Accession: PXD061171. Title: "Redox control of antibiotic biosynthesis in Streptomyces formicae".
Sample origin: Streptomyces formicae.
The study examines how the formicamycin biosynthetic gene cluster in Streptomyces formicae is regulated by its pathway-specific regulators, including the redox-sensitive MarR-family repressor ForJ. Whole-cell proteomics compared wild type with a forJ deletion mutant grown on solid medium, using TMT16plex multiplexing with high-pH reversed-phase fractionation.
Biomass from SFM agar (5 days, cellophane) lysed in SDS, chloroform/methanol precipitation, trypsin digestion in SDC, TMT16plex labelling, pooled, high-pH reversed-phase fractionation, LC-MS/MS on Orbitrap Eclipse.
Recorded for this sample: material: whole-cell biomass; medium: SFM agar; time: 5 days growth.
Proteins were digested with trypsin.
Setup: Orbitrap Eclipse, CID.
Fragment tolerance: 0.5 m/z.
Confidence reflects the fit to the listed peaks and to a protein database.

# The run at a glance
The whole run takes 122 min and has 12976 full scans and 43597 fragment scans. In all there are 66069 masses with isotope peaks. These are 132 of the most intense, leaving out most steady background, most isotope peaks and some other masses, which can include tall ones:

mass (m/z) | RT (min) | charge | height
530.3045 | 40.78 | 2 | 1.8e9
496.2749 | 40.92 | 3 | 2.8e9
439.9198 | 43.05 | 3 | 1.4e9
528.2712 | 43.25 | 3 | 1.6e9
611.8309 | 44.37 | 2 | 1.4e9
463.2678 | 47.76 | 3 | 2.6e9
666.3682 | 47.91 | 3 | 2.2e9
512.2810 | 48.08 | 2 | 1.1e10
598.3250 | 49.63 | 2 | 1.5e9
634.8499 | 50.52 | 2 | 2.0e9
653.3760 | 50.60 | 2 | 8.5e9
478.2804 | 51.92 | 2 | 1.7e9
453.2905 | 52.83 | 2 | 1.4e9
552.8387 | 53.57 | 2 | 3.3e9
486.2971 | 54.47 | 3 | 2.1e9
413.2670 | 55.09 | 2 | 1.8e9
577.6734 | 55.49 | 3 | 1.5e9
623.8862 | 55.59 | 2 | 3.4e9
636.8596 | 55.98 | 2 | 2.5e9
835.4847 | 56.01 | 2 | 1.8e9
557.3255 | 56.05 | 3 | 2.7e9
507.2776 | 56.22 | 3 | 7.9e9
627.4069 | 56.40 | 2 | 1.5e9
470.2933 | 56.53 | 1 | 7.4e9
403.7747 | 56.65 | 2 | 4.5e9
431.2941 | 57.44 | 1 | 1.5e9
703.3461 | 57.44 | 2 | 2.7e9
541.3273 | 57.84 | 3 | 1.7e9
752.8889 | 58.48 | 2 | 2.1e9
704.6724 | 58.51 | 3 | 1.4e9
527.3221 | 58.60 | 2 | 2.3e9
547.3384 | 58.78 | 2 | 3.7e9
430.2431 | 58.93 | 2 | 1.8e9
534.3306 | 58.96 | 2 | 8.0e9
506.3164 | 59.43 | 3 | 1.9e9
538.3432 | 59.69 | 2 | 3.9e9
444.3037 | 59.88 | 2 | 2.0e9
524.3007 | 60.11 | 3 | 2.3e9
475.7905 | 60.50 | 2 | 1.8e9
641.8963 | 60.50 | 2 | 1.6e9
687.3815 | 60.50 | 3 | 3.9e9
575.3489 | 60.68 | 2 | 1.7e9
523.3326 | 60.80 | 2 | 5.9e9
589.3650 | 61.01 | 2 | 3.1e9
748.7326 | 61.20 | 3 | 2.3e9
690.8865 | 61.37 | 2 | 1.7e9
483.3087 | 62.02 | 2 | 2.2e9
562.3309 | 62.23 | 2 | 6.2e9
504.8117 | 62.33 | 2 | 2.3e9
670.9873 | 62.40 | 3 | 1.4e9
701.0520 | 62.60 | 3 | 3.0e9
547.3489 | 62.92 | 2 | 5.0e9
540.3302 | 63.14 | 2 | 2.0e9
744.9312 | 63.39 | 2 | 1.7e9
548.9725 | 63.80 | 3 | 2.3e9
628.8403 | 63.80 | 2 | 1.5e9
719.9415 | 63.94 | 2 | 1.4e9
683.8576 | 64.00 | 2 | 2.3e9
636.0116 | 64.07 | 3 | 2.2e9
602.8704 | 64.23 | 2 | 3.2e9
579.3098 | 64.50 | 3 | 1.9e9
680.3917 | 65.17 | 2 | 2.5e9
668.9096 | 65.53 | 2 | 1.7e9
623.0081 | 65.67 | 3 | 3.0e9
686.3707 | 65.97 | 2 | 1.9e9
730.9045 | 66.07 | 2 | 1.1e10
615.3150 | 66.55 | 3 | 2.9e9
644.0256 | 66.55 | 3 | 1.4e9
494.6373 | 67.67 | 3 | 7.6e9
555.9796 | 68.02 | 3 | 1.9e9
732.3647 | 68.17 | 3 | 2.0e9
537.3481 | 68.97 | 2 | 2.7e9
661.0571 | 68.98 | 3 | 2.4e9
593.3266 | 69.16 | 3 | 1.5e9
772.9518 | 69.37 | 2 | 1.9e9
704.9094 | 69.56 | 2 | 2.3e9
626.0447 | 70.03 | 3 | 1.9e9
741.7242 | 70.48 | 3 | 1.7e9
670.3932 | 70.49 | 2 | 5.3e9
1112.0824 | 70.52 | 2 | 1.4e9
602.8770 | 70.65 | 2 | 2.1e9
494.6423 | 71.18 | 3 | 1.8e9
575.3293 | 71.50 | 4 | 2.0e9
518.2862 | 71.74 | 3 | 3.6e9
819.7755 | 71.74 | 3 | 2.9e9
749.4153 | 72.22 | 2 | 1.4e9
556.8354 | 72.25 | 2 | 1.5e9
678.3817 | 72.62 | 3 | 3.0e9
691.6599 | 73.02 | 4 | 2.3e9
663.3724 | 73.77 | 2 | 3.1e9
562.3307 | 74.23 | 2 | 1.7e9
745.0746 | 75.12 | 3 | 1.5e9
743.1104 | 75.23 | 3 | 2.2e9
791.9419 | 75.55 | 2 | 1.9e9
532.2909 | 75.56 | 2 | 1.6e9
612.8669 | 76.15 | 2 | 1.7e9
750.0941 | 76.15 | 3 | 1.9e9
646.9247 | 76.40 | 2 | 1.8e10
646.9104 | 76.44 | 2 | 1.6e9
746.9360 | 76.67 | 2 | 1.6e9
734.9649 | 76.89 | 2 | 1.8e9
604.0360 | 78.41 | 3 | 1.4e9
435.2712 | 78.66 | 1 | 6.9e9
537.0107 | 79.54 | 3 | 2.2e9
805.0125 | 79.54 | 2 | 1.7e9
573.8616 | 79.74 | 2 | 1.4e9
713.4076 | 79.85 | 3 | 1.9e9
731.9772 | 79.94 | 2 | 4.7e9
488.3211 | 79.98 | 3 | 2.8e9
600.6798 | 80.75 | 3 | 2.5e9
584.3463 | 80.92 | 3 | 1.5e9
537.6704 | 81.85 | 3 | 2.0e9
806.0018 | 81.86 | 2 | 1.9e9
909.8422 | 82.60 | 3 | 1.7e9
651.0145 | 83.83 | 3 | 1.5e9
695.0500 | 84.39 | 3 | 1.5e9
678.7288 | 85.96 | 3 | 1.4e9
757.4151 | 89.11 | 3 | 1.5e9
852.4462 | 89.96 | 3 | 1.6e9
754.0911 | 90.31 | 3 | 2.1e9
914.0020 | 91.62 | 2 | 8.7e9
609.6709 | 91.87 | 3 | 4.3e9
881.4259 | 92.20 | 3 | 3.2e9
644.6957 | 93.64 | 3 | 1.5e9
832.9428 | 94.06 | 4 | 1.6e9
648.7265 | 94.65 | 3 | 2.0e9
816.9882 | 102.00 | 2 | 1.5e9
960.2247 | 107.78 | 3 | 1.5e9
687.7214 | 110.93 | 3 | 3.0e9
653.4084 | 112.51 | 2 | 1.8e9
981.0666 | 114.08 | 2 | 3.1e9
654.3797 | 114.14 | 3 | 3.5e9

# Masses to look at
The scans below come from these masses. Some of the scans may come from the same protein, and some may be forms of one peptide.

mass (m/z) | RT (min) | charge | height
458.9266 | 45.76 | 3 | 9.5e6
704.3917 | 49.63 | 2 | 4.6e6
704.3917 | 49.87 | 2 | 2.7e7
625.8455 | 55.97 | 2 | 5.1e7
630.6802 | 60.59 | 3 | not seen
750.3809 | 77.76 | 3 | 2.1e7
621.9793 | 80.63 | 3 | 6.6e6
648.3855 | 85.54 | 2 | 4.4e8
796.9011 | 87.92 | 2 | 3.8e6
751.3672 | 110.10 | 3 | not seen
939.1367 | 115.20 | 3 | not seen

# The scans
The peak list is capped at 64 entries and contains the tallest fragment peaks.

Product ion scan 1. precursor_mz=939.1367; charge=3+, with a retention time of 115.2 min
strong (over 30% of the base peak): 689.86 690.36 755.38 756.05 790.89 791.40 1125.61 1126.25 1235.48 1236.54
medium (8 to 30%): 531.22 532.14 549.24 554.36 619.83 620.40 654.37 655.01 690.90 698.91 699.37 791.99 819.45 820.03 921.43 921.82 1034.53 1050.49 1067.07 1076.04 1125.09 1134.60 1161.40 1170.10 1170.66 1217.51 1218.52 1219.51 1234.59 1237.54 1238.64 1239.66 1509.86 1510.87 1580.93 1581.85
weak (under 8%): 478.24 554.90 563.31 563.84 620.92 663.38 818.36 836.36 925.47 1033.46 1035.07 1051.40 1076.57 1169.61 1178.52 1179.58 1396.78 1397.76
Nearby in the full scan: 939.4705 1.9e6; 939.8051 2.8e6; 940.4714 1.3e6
ID: [TMTpro]-DTFAWTVLSALAGQVDSTVAEDNT, fairly high, 90%
Marked peaks: 478.24 -> y4 | 531.22 -> y5-H2O | 549.24 -> y5 | 563.31 -> b7(2+) | 663.38 -> b9(2+) | 755.38 -> b11(2+) | 791.40 -> b12(2+) | 818.36 -> y8-H2O | 819.45 -> b13(2+) or y8-NH3 | 836.36 -> y8 | 925.47 -> b5 | 1033.46 -> y10-NH3 | 1034.53 -> b17(2+) | 1050.49 -> y10 | 1051.40 -> y10 13C | 1125.09 -> b19-H2O(2+) | 1125.61 -> b7 | 1170.10 -> b20(2+) | 1178.52 -> y11 | 1218.52 -> y12-NH3 | 1219.51 -> y12-NH3 13C | 1234.59 -> b21(2+) | 1235.48 -> y12 | 1236.54 -> y12 13C | 1238.64 -> b8 | 1239.66 -> b8 13C | 1396.78 -> b10 | 1397.76 -> b10 13C | 1509.86 -> b11 | 1510.87 -> b11 13C | 1580.93 -> b12

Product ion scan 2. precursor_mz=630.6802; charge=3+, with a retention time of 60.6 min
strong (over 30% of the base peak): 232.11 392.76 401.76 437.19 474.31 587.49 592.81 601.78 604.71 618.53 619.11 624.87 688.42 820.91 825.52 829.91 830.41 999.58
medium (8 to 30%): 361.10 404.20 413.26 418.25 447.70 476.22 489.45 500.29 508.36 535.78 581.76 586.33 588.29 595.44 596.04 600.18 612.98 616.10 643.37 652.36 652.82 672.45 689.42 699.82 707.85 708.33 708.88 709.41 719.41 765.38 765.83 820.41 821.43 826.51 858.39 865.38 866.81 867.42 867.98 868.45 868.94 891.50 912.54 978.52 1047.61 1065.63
ID: [TMTpro]-LAETTASSHTLLEGR, high, 99%
Marked peaks: 232.11 -> y2 | 361.10 -> y3 | 413.26 -> y7(2+) | 418.25 -> b1 | 474.31 -> y4 | 489.45 -> b2 | 500.29 -> y9(2+) | 535.78 -> y10(2+) | 586.33 -> y11(2+) | 587.49 -> y5 | 601.78 -> b9(2+) | 618.53 -> b3 | 624.87 -> precursor-H2O(3+) | 643.37 -> b10-H2O(2+) | 652.36 -> b10(2+) | 688.42 -> y6 | 689.42 -> y6 13C | 708.88 -> b11(2+) | 719.41 -> b4 | 825.52 -> y7 | 826.51 -> y7 13C | 829.91 -> b13(2+) | 891.50 -> b6 | 912.54 -> y8 | 978.52 -> b7 | 999.58 -> y9 | 1047.61 -> b8-H2O | 1065.63 -> b8

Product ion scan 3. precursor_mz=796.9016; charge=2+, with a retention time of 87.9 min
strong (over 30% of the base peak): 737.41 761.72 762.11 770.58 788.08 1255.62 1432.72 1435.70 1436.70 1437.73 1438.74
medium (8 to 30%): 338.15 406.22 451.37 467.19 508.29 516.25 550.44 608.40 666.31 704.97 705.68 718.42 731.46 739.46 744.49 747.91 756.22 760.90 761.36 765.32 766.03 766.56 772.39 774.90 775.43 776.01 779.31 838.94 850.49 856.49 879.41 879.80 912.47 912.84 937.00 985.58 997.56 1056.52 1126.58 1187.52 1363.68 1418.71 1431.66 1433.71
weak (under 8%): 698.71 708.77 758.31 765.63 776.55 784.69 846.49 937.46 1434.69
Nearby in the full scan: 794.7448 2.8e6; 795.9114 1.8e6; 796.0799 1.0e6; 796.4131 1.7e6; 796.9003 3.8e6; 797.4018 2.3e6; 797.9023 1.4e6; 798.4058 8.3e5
ID: [TMTpro]-TMAELFEEYR, high, 99%
Marked peaks: 338.15 -> y2 | 406.22 -> b1 | 467.19 -> y3 | 608.40 -> b3 | 737.41 -> b4 | 788.08 -> precursor-H2O(2+) | 850.49 -> b5 | 856.49 -> y6 | 985.58 -> y7 | 997.56 -> b6 | 1056.52 -> y8 | 1126.58 -> b7 | 1187.52 -> y9 | 1255.62 -> b8 | 1418.71 -> b9

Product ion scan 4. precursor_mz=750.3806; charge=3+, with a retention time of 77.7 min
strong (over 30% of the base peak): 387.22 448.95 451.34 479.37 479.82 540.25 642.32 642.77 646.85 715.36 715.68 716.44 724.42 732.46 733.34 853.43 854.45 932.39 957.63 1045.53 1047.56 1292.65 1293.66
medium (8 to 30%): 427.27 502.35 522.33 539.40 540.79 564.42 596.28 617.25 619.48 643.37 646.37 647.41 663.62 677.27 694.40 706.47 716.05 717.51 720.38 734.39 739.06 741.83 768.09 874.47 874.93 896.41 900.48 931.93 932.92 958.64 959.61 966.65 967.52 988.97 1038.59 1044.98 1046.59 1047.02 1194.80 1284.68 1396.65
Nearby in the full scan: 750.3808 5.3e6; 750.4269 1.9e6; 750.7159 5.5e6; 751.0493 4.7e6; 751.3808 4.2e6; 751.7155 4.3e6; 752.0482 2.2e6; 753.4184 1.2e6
ID: [TMTpro]-EGQNYC[Carbamidomethyl]NLLHVDDLVR, high, 99%
Marked peaks: 387.22 -> y3 | 427.27 -> y7(2+) | 502.35 -> y4 | 540.25 -> y9(2+) | 617.25 -> y5 | 642.32 -> b8(2+) | 677.27 -> y11(2+) | 715.36 -> b4-H2O | 733.34 -> b4 | 734.39 -> b4 13C | 853.43 -> y7 | 854.45 -> y7 13C | 874.47 -> b12(2+) | 896.41 -> b5 | 932.39 -> b13(2+) | 966.65 -> y8 | 988.97 -> b14(2+) | 1396.65 -> b9

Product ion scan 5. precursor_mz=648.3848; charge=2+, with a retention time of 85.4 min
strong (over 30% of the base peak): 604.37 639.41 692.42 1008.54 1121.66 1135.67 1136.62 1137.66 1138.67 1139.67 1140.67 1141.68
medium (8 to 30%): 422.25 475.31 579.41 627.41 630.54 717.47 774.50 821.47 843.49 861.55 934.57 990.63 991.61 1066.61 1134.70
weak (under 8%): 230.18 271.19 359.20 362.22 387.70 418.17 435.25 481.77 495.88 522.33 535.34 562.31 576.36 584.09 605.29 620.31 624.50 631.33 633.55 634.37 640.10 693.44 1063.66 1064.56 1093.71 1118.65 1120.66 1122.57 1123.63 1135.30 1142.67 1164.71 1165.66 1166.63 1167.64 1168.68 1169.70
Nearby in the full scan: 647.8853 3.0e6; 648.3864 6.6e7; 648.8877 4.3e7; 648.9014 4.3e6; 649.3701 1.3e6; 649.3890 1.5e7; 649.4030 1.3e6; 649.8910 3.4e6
ID: [TMTpro]-GLELGSFIR, high, 99%
Marked peaks: 271.19 -> y2-NH3 | 362.22 -> b1 | 418.17 -> y3-NH3 | 435.25 -> y3 | 475.31 -> b2 | 522.33 -> y4 | 562.31 -> y5-NH3 | 576.36 -> a3 | 579.41 -> y5 | 604.37 -> b3 | 605.29 -> b3 13C | 639.41 -> precursor-H2O(2+) | 692.42 -> y6 | 693.44 -> y6 13C | 717.47 -> b4 | 774.50 -> b5 | 821.47 -> y7 | 843.49 -> b6-H2O | 861.55 -> b6 | 934.57 -> y8 | 990.63 -> b7-H2O | 1008.54 -> b7 | 1093.71 -> a8 | 1121.66 -> b8 | 1122.57 -> b8 13C

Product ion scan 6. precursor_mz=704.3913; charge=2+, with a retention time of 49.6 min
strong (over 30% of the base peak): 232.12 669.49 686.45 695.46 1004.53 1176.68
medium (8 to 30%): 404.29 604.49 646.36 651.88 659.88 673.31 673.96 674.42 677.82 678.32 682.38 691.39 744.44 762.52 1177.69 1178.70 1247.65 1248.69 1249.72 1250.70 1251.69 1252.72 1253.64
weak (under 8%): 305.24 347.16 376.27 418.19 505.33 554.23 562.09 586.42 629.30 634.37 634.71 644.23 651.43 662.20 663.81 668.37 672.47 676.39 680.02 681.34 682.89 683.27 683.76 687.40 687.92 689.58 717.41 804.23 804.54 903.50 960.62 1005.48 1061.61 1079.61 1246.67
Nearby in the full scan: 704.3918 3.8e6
ID: [TMTpro]-VTVSAPTTDGR, high, 99%
Marked peaks: 232.12 -> y2 | 347.16 -> y3 | 376.27 -> a1 | 404.29 -> b1 | 505.33 -> b2 | 586.42 -> b3-H2O | 604.49 -> b3 | 629.30 -> y6-NH3 | 646.36 -> y6 | 673.31 -> b4-H2O | 674.42 -> b4-NH3 | 691.39 -> b4 | 695.46 -> precursor-H2O(2+) | 717.41 -> y7 | 744.44 -> b5-H2O | 762.52 -> b5 | 804.54 -> y8 | 903.50 -> y9 | 960.62 -> b7 | 1004.53 -> y10 | 1005.48 -> y10 13C | 1061.61 -> b8 | 1176.68 -> b9 | 1177.69 -> b9 13C

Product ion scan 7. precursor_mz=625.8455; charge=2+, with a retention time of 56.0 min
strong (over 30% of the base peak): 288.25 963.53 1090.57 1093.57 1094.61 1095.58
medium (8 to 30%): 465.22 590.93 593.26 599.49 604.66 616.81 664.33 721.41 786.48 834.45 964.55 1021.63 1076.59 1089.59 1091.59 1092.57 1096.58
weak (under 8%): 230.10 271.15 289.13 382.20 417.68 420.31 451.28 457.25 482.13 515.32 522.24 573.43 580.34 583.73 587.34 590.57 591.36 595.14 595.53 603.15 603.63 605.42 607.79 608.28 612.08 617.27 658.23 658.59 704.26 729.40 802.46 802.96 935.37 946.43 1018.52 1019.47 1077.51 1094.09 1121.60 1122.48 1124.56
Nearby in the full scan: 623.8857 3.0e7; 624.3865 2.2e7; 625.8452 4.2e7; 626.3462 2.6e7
ID: [TMTpro]-C[Carbamidomethyl]GAAGIELR, high, 99%
Marked peaks: 271.15 -> y2-NH3 | 288.25 -> y2 | 465.22 -> b1 | 522.24 -> b2 | 587.34 -> y5 | 593.26 -> b3 | 616.81 -> precursor-H2O(2+) | 664.33 -> b4 | 721.41 -> b5 | 729.40 -> y7 | 786.48 -> y8 | 834.45 -> b6 | 963.53 -> b7 | 964.55 -> b7 13C | 1076.59 -> b8 | 1077.51 -> b8 13C

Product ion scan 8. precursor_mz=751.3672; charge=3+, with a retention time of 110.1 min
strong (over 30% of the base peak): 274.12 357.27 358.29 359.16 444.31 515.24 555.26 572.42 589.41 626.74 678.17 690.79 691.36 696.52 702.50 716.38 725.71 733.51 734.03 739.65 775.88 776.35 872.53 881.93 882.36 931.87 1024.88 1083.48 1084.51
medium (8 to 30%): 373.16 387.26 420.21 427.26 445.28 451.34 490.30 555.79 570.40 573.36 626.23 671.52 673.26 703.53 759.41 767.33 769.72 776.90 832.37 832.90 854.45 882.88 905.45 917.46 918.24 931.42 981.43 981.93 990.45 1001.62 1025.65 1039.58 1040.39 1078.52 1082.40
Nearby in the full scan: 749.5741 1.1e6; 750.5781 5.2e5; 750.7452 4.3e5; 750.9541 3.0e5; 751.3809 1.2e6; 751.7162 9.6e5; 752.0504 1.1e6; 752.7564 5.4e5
ID: M[Oxidation]GSVVVLGIESSC[Carbamidomethyl]DETGAGLVR, high, 99%
Marked peaks: 274.12 -> y2 | 373.16 -> b4-H2O | 387.26 -> y3 | 427.26 -> y4-NH3 | 444.31 -> y4 | 445.28 -> y4 13C | 490.30 -> b5 | 515.24 -> y5 | 572.42 -> y6 | 573.36 -> y6 13C | 589.41 -> b6 | 626.74 -> y12(2+) | 673.26 -> y7 | 690.79 -> y13(2+) | 702.50 -> b7 | 703.53 -> b7 13C | 725.71 -> b14(2+) | 759.41 -> b8 | 776.35 -> y15(2+) | 854.45 -> b9-H2O | 872.53 -> b9 | 882.36 -> y17(2+) | 917.46 -> y9 | 931.87 -> y18(2+) | 990.45 -> b20(2+) | 1001.62 -> b10 | 1024.88 -> y20(2+) | 1039.58 -> b21(2+)

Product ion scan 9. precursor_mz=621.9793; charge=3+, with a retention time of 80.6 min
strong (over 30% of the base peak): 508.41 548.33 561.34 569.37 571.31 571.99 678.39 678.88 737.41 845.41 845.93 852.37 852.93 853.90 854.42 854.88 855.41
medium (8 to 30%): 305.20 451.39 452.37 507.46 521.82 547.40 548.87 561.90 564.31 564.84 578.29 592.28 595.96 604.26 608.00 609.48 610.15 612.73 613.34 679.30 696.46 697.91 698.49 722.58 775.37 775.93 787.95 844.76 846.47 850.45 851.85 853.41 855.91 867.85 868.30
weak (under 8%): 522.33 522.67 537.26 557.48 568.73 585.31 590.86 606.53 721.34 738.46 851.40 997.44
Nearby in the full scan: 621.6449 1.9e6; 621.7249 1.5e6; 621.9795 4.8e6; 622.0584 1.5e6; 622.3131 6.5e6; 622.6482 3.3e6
Against scan 3, this peptide measures about 271.13 Da heavier. Recurring here: scan 3's b4 and b5. Moved by the same mass: scan 3's y2 to 609.48 (y4 here).
ID: [TMTpro]-TMAELFEEYRDR, high, 99%
Marked peaks: 537.26 -> b2 | 592.28 -> y4-NH3 | 609.48 -> y4 | 737.41 -> b4 | 787.95 -> b10(2+) | 845.41 -> b11(2+) | 850.45 -> b5 | 851.40 -> b5 13C

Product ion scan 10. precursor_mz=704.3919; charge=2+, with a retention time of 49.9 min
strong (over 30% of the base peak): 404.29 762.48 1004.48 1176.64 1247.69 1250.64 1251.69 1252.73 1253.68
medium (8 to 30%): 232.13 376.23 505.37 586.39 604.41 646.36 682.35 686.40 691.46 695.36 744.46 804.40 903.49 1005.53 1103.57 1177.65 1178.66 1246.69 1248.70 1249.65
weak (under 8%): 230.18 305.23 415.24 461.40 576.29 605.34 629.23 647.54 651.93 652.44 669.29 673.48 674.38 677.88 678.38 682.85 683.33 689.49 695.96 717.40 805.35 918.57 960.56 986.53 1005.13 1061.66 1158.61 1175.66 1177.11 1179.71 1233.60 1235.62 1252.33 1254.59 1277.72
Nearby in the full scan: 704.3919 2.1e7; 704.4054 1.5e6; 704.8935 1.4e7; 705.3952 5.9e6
The same precursor as scan 6 and at about the same time. Recurring here: that scan's b8, b9, y2, y6, y7, y8, y9 and y10.
ID: [TMTpro]-VTVSAPTTDGR, high, 99%
Marked peaks: 232.13 -> y2 | 376.23 -> a1 | 404.29 -> b1 | 505.37 -> b2 | 586.39 -> b3-H2O | 604.41 -> b3 | 605.34 -> b3 13C | 629.23 -> y6-NH3 | 646.36 -> y6 | 647.54 -> y6 13C | 673.48 -> b4-H2O | 691.46 -> b4 | 695.36 -> precursor-H2O(2+) | 717.40 -> y7 | 744.46 -> b5-H2O | 762.48 -> b5 | 804.40 -> y8 | 805.35 -> y8 13C | 903.49 -> y9 | 960.56 -> b7 | 986.53 -> y10-H2O | 1004.48 -> y10 | 1061.66 -> b8 | 1158.61 -> b9-H2O | 1176.64 -> b9 | 1233.60 -> b10

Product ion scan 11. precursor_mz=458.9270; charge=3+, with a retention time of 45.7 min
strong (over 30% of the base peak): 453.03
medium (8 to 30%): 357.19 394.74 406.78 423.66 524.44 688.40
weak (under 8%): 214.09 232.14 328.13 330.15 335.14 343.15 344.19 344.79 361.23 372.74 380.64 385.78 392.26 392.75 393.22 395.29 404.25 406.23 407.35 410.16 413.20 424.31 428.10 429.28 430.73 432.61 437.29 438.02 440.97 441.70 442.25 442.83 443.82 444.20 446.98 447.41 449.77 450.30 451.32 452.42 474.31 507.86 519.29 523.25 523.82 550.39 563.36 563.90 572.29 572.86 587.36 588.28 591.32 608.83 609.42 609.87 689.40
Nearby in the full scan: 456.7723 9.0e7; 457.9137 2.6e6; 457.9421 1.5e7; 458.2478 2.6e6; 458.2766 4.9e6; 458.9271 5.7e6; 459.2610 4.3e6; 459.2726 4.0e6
Against scan 2, this peptide measures about 515.26 Da lighter. The peaks in common include that scan's y2, y3, y4, y5 and y6. Moved by the same mass, divided by the ion's charge: scan 2's b8 to 550.39 (b3 here), b10(2+) to 394.74 (b5(2+) here), b13(2+) to 572.29 (b8(2+) here).
ID: [TMTpro]-ASSHTLLEGR, high, 99%
Marked peaks: 232.14 -> y2 | 361.23 -> y3 | 394.74 -> b5(2+) | 453.03 -> precursor-H2O(3+) | 474.31 -> y4 | 507.86 -> b7(2+) | 550.39 -> b3 | 572.29 -> b8(2+) | 587.36 -> y5 | 588.28 -> y5 13C | 688.40 -> y6 | 689.40 -> y6 13C

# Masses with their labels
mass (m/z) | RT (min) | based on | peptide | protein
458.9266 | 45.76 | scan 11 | [TMTpro]-ASSHTLLEGR | rnc
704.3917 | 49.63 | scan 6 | [TMTpro]-VTVSAPTTDGR | Serine-protein kinase RsbW (A0A291QF10)
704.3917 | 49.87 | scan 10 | [TMTpro]-VTVSAPTTDGR | Serine-protein kinase RsbW (A0A291QF10)
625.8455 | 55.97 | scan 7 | [TMTpro]-C[Carbamidomethyl]GAAGIELR | tsaD
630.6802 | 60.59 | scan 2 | [TMTpro]-LAETTASSHTLLEGR | rnc
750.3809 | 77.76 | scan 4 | [TMTpro]-EGQNYC[Carbamidomethyl]NLLHVDDLVR | UDP-glucose 4-epimerase (A0A291Q1C5)
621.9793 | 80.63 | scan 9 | [TMTpro]-TMAELFEEYRDR | UDP-glucose 4-epimerase (A0A291Q1C5)
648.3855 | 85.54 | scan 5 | [TMTpro]-GLELGSFIR | rnc
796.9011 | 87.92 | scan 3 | [TMTpro]-TMAELFEEYR | UDP-glucose 4-epimerase (A0A291Q1C5)
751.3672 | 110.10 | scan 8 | M[Oxidation]GSVVVLGIESSC[Carbamidomethyl]DETGAGLVR | tsaD
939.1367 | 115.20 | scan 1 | [TMTpro]-DTFAWTVLSALAGQVDSTVAEDNT | Serine-protein kinase RsbW (A0A291QF10)

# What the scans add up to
- Scans 1, 6 and 10: 2 peptides of Serine-protein kinase RsbW (KY5_5372c, A0A291QF10). These scans cover residues 83-93 and 98-121 of its 137 residues.
- Scans 2, 5 and 11: 3 peptides of Ribonuclease 3 (rnc, A0A291QGE3). These scans cover residues 17-31 and 110-118 of its 273 residues.
- Scans 3, 4 and 9: 3 peptides of UDP-glucose 4-epimerase (KY5_0512, A0A291Q1C5). These scans cover residues 200-215 and 293-304 of its 326 residues.
- Scans 7 and 8: 2 peptides of tRNA N6-adenosine threonylcarbamoyltransferase (tsaD, A0A291QHW2). These scans cover residues 1-22 and 291-299 of its 353 residues.